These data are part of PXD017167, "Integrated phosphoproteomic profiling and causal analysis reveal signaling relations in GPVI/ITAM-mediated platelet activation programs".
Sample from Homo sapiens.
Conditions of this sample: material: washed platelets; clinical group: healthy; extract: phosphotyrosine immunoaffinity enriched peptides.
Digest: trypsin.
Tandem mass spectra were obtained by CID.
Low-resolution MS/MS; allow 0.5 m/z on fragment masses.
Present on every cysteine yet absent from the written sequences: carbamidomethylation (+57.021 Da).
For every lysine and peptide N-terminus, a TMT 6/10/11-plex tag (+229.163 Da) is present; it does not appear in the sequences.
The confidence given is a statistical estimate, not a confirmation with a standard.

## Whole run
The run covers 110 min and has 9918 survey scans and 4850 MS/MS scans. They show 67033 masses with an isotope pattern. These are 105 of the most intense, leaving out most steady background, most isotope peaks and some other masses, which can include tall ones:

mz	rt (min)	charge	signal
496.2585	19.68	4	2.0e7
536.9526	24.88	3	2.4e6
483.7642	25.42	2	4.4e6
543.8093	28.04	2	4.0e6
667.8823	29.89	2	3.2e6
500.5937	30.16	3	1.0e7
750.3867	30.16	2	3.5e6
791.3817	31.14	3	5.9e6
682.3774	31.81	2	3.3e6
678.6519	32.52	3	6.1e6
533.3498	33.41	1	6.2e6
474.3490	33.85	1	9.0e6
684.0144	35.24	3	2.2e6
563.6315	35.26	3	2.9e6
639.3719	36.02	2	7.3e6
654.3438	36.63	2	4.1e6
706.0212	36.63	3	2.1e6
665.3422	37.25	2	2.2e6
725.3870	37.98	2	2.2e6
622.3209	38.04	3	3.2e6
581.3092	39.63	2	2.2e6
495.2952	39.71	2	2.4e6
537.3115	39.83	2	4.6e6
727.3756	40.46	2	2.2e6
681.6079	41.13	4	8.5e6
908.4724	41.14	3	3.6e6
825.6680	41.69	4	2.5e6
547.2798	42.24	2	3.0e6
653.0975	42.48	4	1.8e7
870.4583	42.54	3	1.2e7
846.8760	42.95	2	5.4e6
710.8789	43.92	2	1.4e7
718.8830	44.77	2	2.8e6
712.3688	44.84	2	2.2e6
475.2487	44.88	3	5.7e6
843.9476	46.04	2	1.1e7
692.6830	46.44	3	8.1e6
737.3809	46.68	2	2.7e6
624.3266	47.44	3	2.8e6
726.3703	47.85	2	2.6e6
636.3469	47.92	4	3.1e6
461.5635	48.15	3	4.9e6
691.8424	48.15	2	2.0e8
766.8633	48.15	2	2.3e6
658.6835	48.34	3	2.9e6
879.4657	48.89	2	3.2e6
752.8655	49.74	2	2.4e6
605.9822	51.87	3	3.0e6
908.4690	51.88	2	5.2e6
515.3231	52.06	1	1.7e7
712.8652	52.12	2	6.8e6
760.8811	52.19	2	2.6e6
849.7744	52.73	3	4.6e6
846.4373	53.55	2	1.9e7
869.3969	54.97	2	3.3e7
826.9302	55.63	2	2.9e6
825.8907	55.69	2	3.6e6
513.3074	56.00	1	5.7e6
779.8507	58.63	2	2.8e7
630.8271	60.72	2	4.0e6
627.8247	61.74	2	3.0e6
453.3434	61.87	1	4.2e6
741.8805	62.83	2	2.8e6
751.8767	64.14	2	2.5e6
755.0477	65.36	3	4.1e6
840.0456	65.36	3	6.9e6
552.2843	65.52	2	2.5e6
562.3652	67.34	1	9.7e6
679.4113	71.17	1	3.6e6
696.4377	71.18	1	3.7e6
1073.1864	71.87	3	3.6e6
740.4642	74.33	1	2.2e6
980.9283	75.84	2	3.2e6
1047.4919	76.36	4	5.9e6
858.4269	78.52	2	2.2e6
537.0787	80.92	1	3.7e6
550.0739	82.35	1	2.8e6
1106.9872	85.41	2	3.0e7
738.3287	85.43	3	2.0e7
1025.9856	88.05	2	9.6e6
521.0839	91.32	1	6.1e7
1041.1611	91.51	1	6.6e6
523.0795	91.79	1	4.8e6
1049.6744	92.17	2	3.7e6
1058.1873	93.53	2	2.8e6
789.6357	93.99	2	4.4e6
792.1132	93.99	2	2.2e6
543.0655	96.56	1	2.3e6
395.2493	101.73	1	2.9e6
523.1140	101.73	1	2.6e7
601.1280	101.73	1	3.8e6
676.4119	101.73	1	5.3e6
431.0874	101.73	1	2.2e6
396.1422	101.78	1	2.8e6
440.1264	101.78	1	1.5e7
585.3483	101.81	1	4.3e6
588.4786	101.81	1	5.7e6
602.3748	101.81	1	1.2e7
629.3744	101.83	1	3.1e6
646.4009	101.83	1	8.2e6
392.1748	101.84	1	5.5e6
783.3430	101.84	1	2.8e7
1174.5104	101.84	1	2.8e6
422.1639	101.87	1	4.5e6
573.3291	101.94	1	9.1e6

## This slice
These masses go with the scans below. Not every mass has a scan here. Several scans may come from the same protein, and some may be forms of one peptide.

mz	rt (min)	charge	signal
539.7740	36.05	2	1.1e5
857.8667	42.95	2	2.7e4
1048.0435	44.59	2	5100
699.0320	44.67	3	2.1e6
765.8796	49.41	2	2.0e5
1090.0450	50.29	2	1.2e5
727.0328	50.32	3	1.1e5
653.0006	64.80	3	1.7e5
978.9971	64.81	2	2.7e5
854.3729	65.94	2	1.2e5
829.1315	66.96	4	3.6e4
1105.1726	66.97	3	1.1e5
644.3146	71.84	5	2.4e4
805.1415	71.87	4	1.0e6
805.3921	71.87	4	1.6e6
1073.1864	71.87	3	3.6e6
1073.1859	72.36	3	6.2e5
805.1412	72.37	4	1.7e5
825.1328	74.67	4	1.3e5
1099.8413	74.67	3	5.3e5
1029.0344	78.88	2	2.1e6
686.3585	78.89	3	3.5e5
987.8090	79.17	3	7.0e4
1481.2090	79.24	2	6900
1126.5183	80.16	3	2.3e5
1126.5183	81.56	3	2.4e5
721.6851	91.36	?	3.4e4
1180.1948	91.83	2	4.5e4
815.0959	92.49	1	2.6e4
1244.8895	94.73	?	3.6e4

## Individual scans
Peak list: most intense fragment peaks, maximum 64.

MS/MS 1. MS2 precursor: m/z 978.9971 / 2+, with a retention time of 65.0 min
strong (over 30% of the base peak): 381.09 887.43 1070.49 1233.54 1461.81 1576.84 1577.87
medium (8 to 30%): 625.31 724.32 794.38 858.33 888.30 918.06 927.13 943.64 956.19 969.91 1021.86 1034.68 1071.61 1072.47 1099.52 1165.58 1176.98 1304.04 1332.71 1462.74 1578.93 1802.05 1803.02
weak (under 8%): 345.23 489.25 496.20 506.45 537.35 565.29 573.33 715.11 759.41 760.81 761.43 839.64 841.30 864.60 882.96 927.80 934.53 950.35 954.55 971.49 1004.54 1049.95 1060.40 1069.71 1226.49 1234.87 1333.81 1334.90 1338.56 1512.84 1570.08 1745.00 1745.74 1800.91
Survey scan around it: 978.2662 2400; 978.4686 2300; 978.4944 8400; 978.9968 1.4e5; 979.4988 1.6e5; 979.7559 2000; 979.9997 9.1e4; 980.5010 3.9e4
Putative IDs:
1. SAGQGEVLVYVEDPAGH: 99%
Source protein: Filamin-A (FLNA, P21333)
Peaks accounted for: 381.09 y4, 496.20 y5, 573.33 b4, 625.31 y6, 724.32 y7, 759.41 b6, 841.30 b7-NH3, 858.33 b7, 887.43 y8, 888.30 y8 13C, 954.55 b8-NH3, 969.91 prec-H2O++, 971.49 b8, 1070.49 b9, 1071.61 b9 13C, 1099.52 y10, 1233.54 b10, 1332.71 b11, 1333.81 b11 13C, 1461.81 b12, 1462.74 b12 13C, 1512.84 y14, 1576.84 b13, 1577.87 b13 13C, 1745.00 b15, 1802.05 b16

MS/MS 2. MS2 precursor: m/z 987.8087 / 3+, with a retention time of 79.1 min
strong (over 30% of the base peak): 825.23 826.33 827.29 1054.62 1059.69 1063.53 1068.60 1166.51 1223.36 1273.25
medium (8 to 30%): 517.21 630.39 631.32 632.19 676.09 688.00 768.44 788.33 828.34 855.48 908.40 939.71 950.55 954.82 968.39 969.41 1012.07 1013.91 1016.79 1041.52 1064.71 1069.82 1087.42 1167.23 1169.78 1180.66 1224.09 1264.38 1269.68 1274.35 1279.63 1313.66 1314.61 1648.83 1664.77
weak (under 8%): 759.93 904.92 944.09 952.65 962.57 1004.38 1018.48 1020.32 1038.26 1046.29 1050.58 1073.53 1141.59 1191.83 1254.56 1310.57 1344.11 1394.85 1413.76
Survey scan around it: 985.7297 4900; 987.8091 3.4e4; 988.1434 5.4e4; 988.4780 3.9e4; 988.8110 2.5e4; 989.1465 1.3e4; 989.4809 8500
Putative IDs:
1. AAASM(+15.99)GDTLSEQQLGDSDIPVIVY(+79.97)R: 90%
Source protein: Arf-GAP with Rho-GAP domain, ANK repeat and PH domain-containing protein 1 (ARAP1, Q96P48)
Peaks accounted for: 517.21 y3, 630.39 y4, 768.44 b13++, 825.23 b14++, 826.33 y6, 827.29 y6 13C, 954.82 b17++, 1012.07 b18++, 1054.62 y8, 1059.69 b19-H2O++, 1063.53 b9, 1064.71 b9 13C, 1068.60 b19++, 1141.59 y9, 1166.51 b21++, 1223.36 b22++, 1279.63 b11, 1313.66 y11, 1314.61 y11 13C, 1648.83 b14

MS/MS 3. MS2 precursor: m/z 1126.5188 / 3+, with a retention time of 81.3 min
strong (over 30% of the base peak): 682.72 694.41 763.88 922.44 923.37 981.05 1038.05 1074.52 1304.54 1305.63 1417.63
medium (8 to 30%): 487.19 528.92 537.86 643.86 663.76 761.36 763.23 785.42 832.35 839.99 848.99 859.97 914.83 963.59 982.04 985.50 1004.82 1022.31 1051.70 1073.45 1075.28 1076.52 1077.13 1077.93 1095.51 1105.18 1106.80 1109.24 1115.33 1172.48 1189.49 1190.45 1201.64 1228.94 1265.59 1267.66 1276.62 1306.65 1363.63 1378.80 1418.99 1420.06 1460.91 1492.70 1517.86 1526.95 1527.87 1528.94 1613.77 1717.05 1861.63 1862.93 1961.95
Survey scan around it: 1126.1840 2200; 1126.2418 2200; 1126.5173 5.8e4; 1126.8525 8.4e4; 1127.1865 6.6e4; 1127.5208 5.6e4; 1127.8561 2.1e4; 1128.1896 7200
Putative IDs:
1. SVYDGPEQEEYSTFVIDDPQETY(+79.97)K: 90%
2. SVYDGPEQEEYSTFVIDDPQET(+79.97)YK: 10%
Source protein: Ras GTPase-activating protein 3 (RASA3, Q14644)
Peaks accounted for (top candidate): 537.86 y6++, 694.41 b4, 763.88 b11++, 832.35 y4-NH3 or y11++, 848.99 b13-H2O++, 922.44 b14-H2O++, 981.05 b15++, 1074.52 y6, 1095.51 b17++, 1172.48 y7-NH3, 1189.49 y7, 1304.54 y8, 1305.63 y8 13C, 1363.63 b10, 1417.63 y9, 1492.70 b23-H2O++, 1613.77 b12, 1861.63 b14

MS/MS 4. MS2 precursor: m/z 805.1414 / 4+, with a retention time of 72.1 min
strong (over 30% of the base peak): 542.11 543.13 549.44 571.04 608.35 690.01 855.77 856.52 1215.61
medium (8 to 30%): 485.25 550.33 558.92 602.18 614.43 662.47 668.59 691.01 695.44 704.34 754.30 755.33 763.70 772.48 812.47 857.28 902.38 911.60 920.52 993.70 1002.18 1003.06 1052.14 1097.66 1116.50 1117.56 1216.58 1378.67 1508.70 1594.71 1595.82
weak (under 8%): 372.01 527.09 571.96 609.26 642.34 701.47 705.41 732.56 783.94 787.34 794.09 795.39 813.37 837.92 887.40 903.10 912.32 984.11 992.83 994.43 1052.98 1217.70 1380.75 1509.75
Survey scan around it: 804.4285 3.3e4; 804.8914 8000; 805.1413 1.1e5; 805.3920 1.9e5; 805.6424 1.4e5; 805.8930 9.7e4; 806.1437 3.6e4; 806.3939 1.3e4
Putative IDs:
1. EALPMDTEVYESPY(+79.97)ADPEEIRPK: 85%
Source protein: Tyrosine-protein kinase SYK (SYK, P43405)
Peaks accounted for: 372.01 y4++, 542.11 y11+++, 549.44 y7++, 558.92 b8++, 571.04 y12+++, 608.35 b9++ or y13-H2O+++, 642.34 y9++, 668.59 y14+++, 690.01 b10++, 701.47 y15+++, 754.30 b11++, 812.47 y11++, 855.77 y12++, 911.60 y13-H2O++, 920.52 y13++, 994.43 b15-H2O++, 1002.18 y14++, 1097.66 y7, 1116.50 b8, 1117.56 b8 13C, 1215.61 b9, 1216.58 b9 13C, 1378.67 b10, 1508.70 y10-H2O, 1594.71 b12, 1595.82 b12 13C

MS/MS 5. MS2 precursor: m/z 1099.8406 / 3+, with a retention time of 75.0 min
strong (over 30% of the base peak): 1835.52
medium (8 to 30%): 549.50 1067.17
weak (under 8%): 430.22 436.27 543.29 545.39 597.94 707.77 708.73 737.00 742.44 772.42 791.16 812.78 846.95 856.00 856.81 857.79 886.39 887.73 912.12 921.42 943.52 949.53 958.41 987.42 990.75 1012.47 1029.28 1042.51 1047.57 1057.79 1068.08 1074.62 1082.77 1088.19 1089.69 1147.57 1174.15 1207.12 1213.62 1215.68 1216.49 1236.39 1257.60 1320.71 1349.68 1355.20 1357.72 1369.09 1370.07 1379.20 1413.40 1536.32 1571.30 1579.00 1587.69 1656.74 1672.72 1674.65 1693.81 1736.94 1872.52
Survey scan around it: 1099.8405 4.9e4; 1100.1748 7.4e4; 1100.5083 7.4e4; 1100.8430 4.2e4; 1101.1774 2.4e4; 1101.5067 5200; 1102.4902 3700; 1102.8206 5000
Compared with scan 4, this peptide measures about 79.96 Da heavier. Shared peaks include scan 4's b9, y7++ and y12++.
Putative IDs:
1. EALPMDTEVY(+79.97)ES(+79.97)PYADPEEIRPK: 65%
2. EALPMDTEVY(+79.97)ESPY(+79.97)ADPEEIRPK: 35%
Source protein: Tyrosine-protein kinase SYK (SYK, P43405)
Peaks accounted for (top candidate): 549.50 y7++, 856.00 y12++, 886.39 b6, 1067.17 prec-H3PO4+++, 1082.77 y15-H2O++, 1215.68 b9, 1216.49 b9 13C, 1413.40 b21++, 1656.74 b12-H3PO4

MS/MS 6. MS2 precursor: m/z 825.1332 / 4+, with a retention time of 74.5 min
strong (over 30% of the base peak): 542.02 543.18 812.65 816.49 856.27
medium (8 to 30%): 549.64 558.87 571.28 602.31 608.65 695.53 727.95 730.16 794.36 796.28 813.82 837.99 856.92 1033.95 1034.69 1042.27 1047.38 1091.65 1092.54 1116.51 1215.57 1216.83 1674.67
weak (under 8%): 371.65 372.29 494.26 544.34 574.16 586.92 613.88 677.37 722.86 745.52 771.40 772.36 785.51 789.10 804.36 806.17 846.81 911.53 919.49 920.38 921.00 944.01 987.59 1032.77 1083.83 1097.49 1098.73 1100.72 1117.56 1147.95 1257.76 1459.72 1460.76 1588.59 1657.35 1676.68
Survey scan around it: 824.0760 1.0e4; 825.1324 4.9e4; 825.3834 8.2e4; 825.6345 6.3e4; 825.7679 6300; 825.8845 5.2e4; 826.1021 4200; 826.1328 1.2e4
Against scan 4, this peptide measures about 79.97 Da heavier. Recurring here: scan 4's b9, y4++, y7, y7++, y11++, y11+++, y12++ and y12+++. Shifted by that mass, divided by the ion's charge: scan 4's b11++ to 794.36, b12 to 1674.67, y14++ to 1042.27, y15+++ to 727.95.
Putative IDs:
1. EALPMDTEVY(+79.97)ESPY(+79.97)ADPEEIRPK: 95%
Source protein: Tyrosine-protein kinase SYK (SYK, P43405)
Peaks accounted for: 371.65 y4++, 542.02 y11+++, 549.64 y7++, 558.87 b8++, 571.28 y12+++, 727.95 y15+++, 771.40 b5, 772.36 b5 13C, 785.51 b11-H2O++, 794.36 b11++, 812.65 y11++, 837.99 b12++, 856.27 y12++, 911.53 y13-H2O++, 987.59 b7, 1034.69 b15-H2O++, 1042.27 y14++, 1091.65 y15++, 1097.49 y7, 1116.51 b8, 1117.56 b8 13C, 1215.57 b9, 1674.67 b12

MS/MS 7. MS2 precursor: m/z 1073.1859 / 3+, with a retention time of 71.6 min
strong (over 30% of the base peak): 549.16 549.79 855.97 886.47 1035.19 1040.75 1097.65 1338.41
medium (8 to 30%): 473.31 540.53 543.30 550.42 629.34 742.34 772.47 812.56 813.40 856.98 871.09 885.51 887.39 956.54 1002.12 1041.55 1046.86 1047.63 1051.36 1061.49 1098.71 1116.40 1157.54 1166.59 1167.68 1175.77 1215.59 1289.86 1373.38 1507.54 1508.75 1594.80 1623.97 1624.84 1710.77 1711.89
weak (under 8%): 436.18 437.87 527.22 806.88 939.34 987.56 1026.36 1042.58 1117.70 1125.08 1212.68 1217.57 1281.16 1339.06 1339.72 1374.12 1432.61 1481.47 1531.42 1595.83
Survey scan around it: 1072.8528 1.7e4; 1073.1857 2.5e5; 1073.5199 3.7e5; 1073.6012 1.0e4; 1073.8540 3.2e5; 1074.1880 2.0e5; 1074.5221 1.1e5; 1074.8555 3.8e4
The same neutral mass as scan 4, in a different charge state. Shared peaks include that scan's b9, b12, y7, y7++, y11++, y12++ and y14++.
Putative IDs:
1. EALPMDTEVYESPY(+79.97)ADPEEIRPK: 85%
2. EALPMDTEVYES(+79.97)PYADPEEIRPK: 15%
Source protein: Tyrosine-protein kinase SYK (SYK, P43405)
Peaks accounted for (top candidate): 436.18 y5++, 473.31 y2, 543.30 b3, 549.16 y7++, 629.34 y3, 812.56 y11++, 855.97 y12++, 886.47 b6, 887.39 b6 13C, 987.56 b7, 1002.12 y14++, 1051.36 y15++, 1097.65 y7, 1098.71 y7 13C, 1116.40 b8 or y16++, 1157.54 y17-H2O++, 1166.59 y17++, 1212.68 y8, 1215.59 b9, 1289.86 y19++, 1338.41 y20++, 1373.38 b21++, 1594.80 b12, 1595.83 b12 13C, 1710.77 y12, 1711.89 y12 13C

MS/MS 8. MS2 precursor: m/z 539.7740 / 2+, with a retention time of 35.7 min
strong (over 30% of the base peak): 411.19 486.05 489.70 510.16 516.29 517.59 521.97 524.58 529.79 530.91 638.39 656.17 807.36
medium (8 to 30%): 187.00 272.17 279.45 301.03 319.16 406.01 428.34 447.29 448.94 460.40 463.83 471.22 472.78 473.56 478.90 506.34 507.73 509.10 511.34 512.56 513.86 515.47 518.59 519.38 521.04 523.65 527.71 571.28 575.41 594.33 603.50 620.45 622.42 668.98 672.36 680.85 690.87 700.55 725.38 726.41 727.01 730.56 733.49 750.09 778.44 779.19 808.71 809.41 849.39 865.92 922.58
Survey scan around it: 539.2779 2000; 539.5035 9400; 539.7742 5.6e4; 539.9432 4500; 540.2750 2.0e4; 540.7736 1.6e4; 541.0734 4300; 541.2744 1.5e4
Putative IDs: no confident match

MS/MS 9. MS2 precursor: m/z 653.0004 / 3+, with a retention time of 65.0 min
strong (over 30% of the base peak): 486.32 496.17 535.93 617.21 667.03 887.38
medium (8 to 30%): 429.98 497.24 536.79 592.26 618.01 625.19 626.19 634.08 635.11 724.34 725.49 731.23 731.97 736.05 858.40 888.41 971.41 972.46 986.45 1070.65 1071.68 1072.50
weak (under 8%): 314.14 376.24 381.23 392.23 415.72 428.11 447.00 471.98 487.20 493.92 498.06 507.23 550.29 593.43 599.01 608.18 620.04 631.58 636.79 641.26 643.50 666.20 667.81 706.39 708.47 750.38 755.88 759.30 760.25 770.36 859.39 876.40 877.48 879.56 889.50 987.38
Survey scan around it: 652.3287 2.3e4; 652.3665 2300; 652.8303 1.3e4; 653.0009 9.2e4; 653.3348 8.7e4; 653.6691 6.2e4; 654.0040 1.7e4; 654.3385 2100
Same neutral mass as scan 1, in a different charge state and at about the same time. The peaks in common include that scan's b7, b8, b9, y4, y5, y6, y7 and y8.
Putative IDs:
1. SAGQGEVLVYVEDPAGH: 99%
Source protein: Filamin-A (FLNA, P21333)
Peaks accounted for: 381.23 y4, 486.32 b8++, 493.92 y9++, 496.17 y5, 497.24 y5 13C, 535.93 b9++, 550.29 y10++, 617.21 b10++, 625.19 y6, 626.19 y6 13C, 667.03 b11++, 724.34 y7, 759.30 b6, 760.25 b6 13C, 858.40 b7, 859.39 b7 13C, 887.38 y8, 888.41 y8 13C, 971.41 b8, 986.45 y9, 987.38 y9 13C, 1070.65 b9, 1071.68 b9 13C

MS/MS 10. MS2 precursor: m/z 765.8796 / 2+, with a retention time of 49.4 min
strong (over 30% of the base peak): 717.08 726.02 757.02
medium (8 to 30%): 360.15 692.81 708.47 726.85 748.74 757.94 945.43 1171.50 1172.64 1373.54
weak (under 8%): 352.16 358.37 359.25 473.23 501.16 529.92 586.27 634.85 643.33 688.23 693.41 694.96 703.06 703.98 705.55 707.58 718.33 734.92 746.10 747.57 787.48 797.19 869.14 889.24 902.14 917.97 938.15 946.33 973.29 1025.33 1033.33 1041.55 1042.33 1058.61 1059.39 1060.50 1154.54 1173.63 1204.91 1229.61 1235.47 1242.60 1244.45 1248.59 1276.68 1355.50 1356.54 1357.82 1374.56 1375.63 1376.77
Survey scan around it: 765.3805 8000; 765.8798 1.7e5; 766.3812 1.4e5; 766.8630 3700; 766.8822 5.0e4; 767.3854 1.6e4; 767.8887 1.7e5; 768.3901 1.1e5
Putative IDs:
1. ELNGTY(+79.97)AIAGGR: 98%
Source protein: Tyrosine-protein kinase SYK (SYK, P43405)
Peaks accounted for: 359.25 b1, 360.15 y4, 473.23 y5, 586.27 b3, 643.33 b4, 757.02 prec-H2O++, 945.43 y9, 946.33 y9 13C, 1042.33 y10-NH3, 1059.39 y10, 1060.50 y10 13C, 1171.50 b8, 1242.60 b9

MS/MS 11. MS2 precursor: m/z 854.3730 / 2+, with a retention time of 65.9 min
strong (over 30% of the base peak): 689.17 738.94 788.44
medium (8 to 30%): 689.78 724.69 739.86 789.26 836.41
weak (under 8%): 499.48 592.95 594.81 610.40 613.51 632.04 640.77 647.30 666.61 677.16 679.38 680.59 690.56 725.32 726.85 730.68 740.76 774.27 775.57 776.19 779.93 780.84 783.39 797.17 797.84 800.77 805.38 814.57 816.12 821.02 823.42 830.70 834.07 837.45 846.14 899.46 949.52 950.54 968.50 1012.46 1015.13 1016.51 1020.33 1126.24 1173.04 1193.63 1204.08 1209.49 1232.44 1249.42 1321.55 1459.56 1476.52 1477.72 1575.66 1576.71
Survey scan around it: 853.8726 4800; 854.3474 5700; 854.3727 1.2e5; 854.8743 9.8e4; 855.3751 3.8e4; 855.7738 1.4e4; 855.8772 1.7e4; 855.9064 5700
Putative IDs:
1. LRNY(+79.97)Y(+79.97)YDVVN: 80%
2. LRNYY(+79.97)Y(+79.97)DVVN: 10%
3. LRNY(+79.97)YY(+79.97)DVVN: 5%
Source protein: Tyrosine-protein kinase SYK (SYK, P43405)
Peaks accounted for (top candidate): 499.48 b2, 689.17 b7++, 738.94 b8++, 788.44 b9++

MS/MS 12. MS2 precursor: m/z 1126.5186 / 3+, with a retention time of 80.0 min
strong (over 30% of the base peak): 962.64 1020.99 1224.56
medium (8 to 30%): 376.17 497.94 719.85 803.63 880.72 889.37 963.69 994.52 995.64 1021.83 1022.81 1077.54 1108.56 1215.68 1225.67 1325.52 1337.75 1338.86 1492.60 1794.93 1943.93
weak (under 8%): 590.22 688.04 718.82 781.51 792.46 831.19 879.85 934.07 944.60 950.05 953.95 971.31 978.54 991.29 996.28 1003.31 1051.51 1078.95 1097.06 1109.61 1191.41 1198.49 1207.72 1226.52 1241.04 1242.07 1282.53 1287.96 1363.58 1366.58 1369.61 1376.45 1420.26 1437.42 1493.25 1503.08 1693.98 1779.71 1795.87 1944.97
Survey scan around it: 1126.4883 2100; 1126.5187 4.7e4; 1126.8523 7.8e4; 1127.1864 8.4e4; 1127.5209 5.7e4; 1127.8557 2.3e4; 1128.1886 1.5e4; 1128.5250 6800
Putative IDs:
1. SVY(+79.97)DGPEQEEYSTFVIDDPQETYK: 75%
2. SVYDGPEQEEY(+79.97)STFVIDDPQETYK: 15%
Source protein: Ras GTPase-activating protein 3 (RASA3, Q14644)
Peaks accounted for (top candidate): 376.17 y1, 497.94 y6++, 718.82 y10++, 792.46 y11++, 831.19 b5, 962.64 b14-H2O++, 971.31 b14++, 994.52 y6, 1020.99 b15++, 1077.54 b16++, 1097.06 y16++, 1224.56 y8, 1241.04 b19++, 1337.75 y9, 1338.86 y9 13C, 1369.61 b21++, 1420.26 b22++, 1492.60 b23-H2O++, 1794.93 b13, 1795.87 b13 13C

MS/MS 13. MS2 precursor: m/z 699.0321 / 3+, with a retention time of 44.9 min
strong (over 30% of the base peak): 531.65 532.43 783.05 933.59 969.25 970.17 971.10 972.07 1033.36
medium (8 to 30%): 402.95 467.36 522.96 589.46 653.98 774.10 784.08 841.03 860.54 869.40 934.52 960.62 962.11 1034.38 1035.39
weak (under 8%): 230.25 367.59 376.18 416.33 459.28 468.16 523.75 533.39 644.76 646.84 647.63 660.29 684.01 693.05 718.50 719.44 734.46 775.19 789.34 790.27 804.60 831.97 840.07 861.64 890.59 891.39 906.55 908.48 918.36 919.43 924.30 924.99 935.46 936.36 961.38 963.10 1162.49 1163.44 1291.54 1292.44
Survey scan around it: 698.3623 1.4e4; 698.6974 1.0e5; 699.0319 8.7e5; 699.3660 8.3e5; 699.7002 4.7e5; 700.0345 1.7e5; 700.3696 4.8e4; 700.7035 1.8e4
Putative IDs:
1. WDEEEDEEAKK: 99%
Source protein: Filamin-A (FLNA, P21333)
Peaks accounted for: 376.18 y1, 402.95 y3++, 416.33 b1, 467.36 y4++, 522.96 y5-H2O++, 531.65 y5++, 589.46 y6++, 653.98 y7++, 660.29 b3, 718.50 y8++, 774.10 y9-H2O++, 783.05 y9++, 789.34 b4, 790.27 b4 13C, 804.60 y3, 860.54 b10++, 918.36 b5, 919.43 b5 13C, 933.59 y4, 934.52 y4 13C, 1033.36 b6, 1034.38 b6 13C, 1162.49 b7, 1163.44 b7 13C, 1291.54 b8, 1292.44 b8 13C

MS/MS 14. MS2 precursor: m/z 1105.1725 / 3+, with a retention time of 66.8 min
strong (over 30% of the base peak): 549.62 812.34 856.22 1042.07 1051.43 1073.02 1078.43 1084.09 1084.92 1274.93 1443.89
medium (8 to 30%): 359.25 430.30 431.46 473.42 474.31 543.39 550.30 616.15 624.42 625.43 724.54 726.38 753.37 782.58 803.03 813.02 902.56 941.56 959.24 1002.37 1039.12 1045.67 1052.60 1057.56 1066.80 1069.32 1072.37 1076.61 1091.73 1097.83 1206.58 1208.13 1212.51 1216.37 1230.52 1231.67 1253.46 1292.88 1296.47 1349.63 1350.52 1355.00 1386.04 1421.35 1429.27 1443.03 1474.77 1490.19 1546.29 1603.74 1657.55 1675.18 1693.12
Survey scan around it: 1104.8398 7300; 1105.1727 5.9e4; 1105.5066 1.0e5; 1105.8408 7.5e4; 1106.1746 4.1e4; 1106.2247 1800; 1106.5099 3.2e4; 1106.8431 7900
Compared with scan 6, this peptide measures about 15.99 Da heavier. Shared peaks include that scan's y7, y7++, y11++, y12++, y14++ and y15++.
Putative IDs:
1. EALPM(+15.99)DTEVY(+79.97)ESPY(+79.97)ADPEEIRPK: 85%
2. EALPM(+15.99)DT(+79.97)EVYESPY(+79.97)ADPEEIRPK: 5%
Source protein: Tyrosine-protein kinase SYK (SYK, P43405)
Peaks accounted for (top candidate): 359.25 b1, 430.30 b2, 473.42 y2, 543.39 b3, 549.62 y7++, 724.54 y4-H2O, 812.34 y11++, 856.22 y12++, 902.56 b6, 1042.07 y14++, 1051.43 b15++, 1091.73 y15++, 1097.83 y7, 1206.58 y17++, 1386.04 y20++, 1421.35 b21++, 1443.03 y21++, 1474.77 b10, 1603.74 b11

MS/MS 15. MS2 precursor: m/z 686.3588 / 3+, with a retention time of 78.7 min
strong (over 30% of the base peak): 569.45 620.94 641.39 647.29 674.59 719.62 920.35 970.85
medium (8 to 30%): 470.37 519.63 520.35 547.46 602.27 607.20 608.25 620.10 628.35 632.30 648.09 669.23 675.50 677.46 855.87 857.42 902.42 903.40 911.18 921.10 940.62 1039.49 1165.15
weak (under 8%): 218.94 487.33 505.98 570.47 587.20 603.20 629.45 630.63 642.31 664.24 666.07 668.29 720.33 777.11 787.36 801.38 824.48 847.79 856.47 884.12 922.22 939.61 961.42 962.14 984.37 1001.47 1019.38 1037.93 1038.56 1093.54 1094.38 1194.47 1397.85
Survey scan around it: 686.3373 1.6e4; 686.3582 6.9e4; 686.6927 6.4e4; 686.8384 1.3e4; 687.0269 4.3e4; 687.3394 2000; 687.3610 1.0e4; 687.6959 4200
Putative IDs:
1. GLVEPVDVVDNADGTQTV: 90%
Source protein: Filamin-A (FLNA, P21333)
Peaks accounted for: 218.94 y2, 470.37 b7++, 487.33 y5-H2O, 569.45 b9++, 602.27 y6-H2O, 620.10 y6, 628.35 b4, 719.62 b12++, 777.11 b13++, 787.36 y8-H2O, 824.48 b6, 855.87 b15++, 902.42 y9-H2O, 903.40 y9-H2O 13C, 911.18 b16-H2O++, 920.35 y9, 939.61 b7, 970.85 b17++, 1001.47 y10-H2O, 1019.38 y10, 1038.56 b8

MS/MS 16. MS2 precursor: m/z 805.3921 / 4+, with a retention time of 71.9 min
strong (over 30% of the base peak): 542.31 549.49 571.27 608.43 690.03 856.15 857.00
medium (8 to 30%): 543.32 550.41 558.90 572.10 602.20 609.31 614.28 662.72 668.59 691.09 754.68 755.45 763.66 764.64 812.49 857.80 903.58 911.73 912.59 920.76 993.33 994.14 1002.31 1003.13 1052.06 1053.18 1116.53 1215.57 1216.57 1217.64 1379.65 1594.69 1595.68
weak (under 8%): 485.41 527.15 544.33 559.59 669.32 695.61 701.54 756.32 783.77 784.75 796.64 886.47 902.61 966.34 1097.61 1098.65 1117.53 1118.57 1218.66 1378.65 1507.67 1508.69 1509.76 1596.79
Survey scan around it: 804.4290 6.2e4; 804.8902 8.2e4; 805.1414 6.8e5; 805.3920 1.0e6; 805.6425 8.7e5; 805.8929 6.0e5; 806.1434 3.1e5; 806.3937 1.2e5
Putative IDs:
1. EALPMDTEVYESPY(+79.97)ADPEEIRPK selected as M+1: 90%
Source protein: Tyrosine-protein kinase SYK (SYK, P43405)
Peaks accounted for: 542.31 y11+++, 549.49 y7++, 558.90 b8++, 571.27 y12+++, 614.28 y13+++, 668.59 y14+++, 690.03 b10++, 701.54 y15+++, 754.68 b11++, 812.49 y11++, 856.15 y12++, 886.47 b6, 920.76 y13++, 1002.31 y14++, 1097.61 y7, 1098.65 b8-H2O, 1116.53 b8, 1117.53 b8 13C, 1215.57 b9, 1378.65 b10, 1507.67 b11, 1508.69 y10-H2O, 1594.69 b12

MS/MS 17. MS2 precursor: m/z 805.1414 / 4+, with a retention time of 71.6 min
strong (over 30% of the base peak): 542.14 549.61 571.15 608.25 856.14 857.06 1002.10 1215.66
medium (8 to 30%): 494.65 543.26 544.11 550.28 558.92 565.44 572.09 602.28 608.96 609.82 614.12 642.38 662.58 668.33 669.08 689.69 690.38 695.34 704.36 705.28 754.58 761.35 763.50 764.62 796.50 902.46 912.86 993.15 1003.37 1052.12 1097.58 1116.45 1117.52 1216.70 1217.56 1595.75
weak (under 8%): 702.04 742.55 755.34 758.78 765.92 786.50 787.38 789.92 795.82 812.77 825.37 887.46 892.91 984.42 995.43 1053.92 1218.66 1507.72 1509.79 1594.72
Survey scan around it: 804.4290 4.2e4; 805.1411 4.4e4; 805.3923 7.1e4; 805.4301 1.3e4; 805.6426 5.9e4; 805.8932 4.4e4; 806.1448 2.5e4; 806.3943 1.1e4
Same precursor as scan 4. The peaks in common include that scan's y7++, y9++, y11++, y11+++, y12++, y12+++, y14++ and y14+++.
Putative IDs:
1. EALPMDTEVYESPY(+79.97)ADPEEIRPK: 90%
Source protein: Tyrosine-protein kinase SYK (SYK, P43405)
Peaks accounted for: 542.14 y11+++, 549.61 y7++, 558.92 b8++, 571.15 y12+++, 608.25 b9++ or y13-H2O+++, 614.12 y13+++, 642.38 y9++, 668.33 y14+++, 742.55 y4, 754.58 b11++, 812.77 y11++, 856.14 y12++, 993.15 y14-H2O++, 1002.10 y14++, 1003.37 b15++, 1097.58 y7, 1116.45 b8, 1215.66 b9, 1216.70 b9 13C, 1507.72 b11, 1509.79 y10-NH3, 1594.72 b12

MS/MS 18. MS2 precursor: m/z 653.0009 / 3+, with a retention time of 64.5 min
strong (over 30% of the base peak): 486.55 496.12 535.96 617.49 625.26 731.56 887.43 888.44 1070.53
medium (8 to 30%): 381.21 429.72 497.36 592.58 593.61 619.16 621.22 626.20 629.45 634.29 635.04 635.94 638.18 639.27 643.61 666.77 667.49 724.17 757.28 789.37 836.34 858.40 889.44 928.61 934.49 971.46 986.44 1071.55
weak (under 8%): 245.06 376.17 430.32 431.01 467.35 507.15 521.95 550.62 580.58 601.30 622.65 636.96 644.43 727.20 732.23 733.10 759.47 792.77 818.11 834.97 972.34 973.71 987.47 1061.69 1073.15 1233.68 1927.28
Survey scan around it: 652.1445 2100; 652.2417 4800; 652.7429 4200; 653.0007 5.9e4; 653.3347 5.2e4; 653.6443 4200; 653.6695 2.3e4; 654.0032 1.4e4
Same neutral mass as scan 1, in a different charge state and at about the same time. Recurring here: scan 1's b8, b9, b10, y4, y5, y6, y7 and y8.
Putative IDs:
1. SAGQGEVLVYVEDPAGH: 99%
Source protein: Filamin-A (FLNA, P21333)
Peaks accounted for: 381.21 y4, 429.72 b7++, 486.55 b8++, 496.12 y5, 535.96 b9++, 550.62 y10++, 617.49 b10++, 625.26 y6, 626.20 y6 13C, 666.77 b11++, 724.17 y7, 731.56 b12++, 757.28 y14++, 759.47 b6, 789.37 b13++, 858.40 b7, 887.43 y8, 971.46 b8, 972.34 b8 13C, 986.44 y9, 987.47 y9 13C, 1070.53 b9, 1071.55 b9 13C, 1233.68 b10

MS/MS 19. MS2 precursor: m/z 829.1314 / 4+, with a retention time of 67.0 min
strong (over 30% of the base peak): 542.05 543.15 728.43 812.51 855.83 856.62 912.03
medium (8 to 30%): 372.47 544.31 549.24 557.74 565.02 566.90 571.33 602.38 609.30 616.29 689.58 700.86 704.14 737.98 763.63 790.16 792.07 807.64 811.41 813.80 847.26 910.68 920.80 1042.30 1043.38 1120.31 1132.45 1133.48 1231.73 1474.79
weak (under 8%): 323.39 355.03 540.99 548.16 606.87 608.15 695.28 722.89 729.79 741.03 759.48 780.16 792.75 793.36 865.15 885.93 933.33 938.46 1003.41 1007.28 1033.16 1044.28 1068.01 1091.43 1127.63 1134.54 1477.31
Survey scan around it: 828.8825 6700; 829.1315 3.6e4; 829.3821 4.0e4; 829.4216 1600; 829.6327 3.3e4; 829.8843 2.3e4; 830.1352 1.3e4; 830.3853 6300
The same neutral mass as scan 14, at another charge and at about the same time. The peaks in common include scan 14's b10, y7++, y11++, y12++ and y15++.
Putative IDs:
1. EALPM(+15.99)DTEVY(+79.97)ESPY(+79.97)ADPEEIRPK: 85%
Source protein: Tyrosine-protein kinase SYK (SYK, P43405)
Peaks accounted for: 542.05 y11+++, 549.24 y7++, 566.90 b8++, 571.33 y12+++, 606.87 y8++, 616.29 b9++, 728.43 y15+++, 737.98 b10++, 793.36 b11-H2O++, 812.51 y11++, 855.83 y12++, 920.80 y13++, 1003.41 b7, 1042.30 y14++ or b15-H2O++, 1091.43 y15++, 1132.45 b8, 1133.48 b8 13C, 1231.73 b9, 1474.79 b10

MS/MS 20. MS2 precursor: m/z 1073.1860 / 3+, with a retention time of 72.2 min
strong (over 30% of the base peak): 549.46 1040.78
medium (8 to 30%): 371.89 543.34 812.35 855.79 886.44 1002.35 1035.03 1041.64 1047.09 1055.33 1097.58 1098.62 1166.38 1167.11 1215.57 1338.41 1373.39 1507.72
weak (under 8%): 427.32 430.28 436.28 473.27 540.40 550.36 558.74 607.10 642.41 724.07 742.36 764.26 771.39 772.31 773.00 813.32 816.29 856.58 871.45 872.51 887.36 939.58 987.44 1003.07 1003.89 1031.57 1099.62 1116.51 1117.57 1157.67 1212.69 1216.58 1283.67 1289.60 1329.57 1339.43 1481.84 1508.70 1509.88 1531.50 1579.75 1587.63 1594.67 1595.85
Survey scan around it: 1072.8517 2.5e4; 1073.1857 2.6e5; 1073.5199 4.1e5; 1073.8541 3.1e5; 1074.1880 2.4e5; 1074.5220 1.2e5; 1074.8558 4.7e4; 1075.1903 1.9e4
Same precursor as scan 7. The peaks in common include scan 7's y7++, y8, y11++, y12++, y14++, y17++, y19++ and y20++.
Putative IDs:
1. EALPMDTEVYESPY(+79.97)ADPEEIRPK: 85%
2. EALPMDTEVYES(+79.97)PYADPEEIRPK: 10%
Source protein: Tyrosine-protein kinase SYK (SYK, P43405)
Peaks accounted for (top candidate): 371.89 y4++, 430.28 b2, 436.28 y5++, 473.27 y2, 543.34 b3, 549.46 y7++, 642.41 y9++, 742.36 y4, 771.39 b5, 812.35 y11++, 855.79 y12++, 871.45 y5, 886.44 b6, 887.36 b6 13C, 987.44 b7, 1002.35 y14++, 1097.58 y7, 1098.62 y7 13C, 1116.51 b8, 1166.38 y17++, 1212.69 y8, 1215.57 b9, 1216.58 b9 13C, 1283.67 y9, 1289.60 y19++, 1338.41 y20++, 1373.39 b21++, 1507.72 b11, 1594.67 b12, 1595.85 b12 13C

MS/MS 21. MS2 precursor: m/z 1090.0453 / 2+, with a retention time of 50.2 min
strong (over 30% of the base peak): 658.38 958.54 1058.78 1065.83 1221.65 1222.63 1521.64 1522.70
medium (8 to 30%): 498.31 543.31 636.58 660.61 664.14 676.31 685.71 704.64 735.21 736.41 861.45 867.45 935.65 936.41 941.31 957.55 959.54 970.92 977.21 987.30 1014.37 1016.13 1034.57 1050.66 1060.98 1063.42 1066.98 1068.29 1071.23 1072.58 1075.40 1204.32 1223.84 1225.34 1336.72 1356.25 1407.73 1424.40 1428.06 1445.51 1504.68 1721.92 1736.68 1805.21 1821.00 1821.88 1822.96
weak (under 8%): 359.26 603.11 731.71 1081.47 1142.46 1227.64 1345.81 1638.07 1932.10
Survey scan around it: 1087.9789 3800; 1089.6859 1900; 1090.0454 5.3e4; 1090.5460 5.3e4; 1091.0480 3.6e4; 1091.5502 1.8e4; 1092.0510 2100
Putative IDs:
1. DVVDNADGTQTVNYVPSR: 99%
Source protein: Filamin-A (FLNA, P21333)
Peaks accounted for: 359.26 y3, 543.31 b3, 658.38 b4, 704.64 y13++, 935.65 y8, 958.54 b7, 959.54 b7 13C, 1221.65 y11, 1222.63 y11 13C, 1227.64 b10-NH3, 1336.72 y12, 1345.81 b11, 1407.73 y13, 1504.68 y14-NH3, 1521.64 y14, 1522.70 y14 13C, 1721.92 b14, 1821.00 b15, 1821.88 b15 13C

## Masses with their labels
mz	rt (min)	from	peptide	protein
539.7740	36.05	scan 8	unassigned	-
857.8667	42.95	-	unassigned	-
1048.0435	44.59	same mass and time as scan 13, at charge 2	WDEEEDEEAKK	FLNA
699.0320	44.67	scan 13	WDEEEDEEAKK	FLNA
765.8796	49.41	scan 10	ELNGTY(+79.97)AIAGGR	SYK
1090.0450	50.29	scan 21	DVVDNADGTQTVNYVPSR	FLNA
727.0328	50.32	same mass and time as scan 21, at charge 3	DVVDNADGTQTVNYVPSR	FLNA
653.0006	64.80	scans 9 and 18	SAGQGEVLVYVEDPAGH	FLNA
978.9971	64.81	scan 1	SAGQGEVLVYVEDPAGH	FLNA
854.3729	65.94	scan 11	LRNY(+79.97)Y(+79.97)YDVVN (site uncertain)	SYK
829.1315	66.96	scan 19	EALPM(+15.99)DTEVY(+79.97)ESPY(+79.97)ADPEEIRPK	SYK
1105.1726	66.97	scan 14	EALPM(+15.99)DTEVY(+79.97)ESPY(+79.97)ADPEEIRPK (site uncertain)	SYK
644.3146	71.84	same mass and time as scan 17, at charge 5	EALPMDTEVYESPY(+79.97)ADPEEIRPK	SYK
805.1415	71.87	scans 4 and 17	EALPMDTEVYESPY(+79.97)ADPEEIRPK	SYK
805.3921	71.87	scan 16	EALPMDTEVYESPY(+79.97)ADPEEIRPK selected as M+1	SYK
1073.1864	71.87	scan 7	EALPMDTEVYESPY(+79.97)ADPEEIRPK (site uncertain)	SYK
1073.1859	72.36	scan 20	EALPMDTEVYESPY(+79.97)ADPEEIRPK (site uncertain)	SYK
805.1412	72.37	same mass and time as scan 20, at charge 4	EALPMDTEVYESPY(+79.97)ADPEEIRPK (site uncertain)	SYK
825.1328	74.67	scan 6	EALPMDTEVY(+79.97)ESPY(+79.97)ADPEEIRPK	SYK
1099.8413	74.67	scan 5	EALPMDTEVY(+79.97)ES(+79.97)PYADPEEIRPK (site uncertain)	SYK
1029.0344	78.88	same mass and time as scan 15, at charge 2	GLVEPVDVVDNADGTQTV	FLNA
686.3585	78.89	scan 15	GLVEPVDVVDNADGTQTV	FLNA
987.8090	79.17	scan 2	AAASM(+15.99)GDTLSEQQLGDSDIPVIVY(+79.97)R	ARAP1
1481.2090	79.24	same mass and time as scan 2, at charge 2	AAASM(+15.99)GDTLSEQQLGDSDIPVIVY(+79.97)R	ARAP1
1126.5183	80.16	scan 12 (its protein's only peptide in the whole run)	SVY(+79.97)DGPEQEEYSTFVIDDPQETYK (site uncertain)	RASA3 (rests on one peptide)
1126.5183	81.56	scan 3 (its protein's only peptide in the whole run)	SVYDGPEQEEYSTFVIDDPQETY(+79.97)K (site uncertain)	RASA3 (rests on one peptide)
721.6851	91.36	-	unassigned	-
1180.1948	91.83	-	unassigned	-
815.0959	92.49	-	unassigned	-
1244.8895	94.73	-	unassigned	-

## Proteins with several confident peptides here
- Scans 1, 9, 13, 15, 18 and 21: 4 peptides of Filamin-A (FLNA, P21333). These scans cover residues 155-165, 310-326 and 1492-1515 of its 2647 residues.
- Scans 4, 5, 6, 7, 10, 11, 14, 16, 17, 19 and 20: 3 peptides of Tyrosine-protein kinase SYK (SYK, P43405). These scans cover residues 69-80, 339-361 and 626-635 of its 635 residues.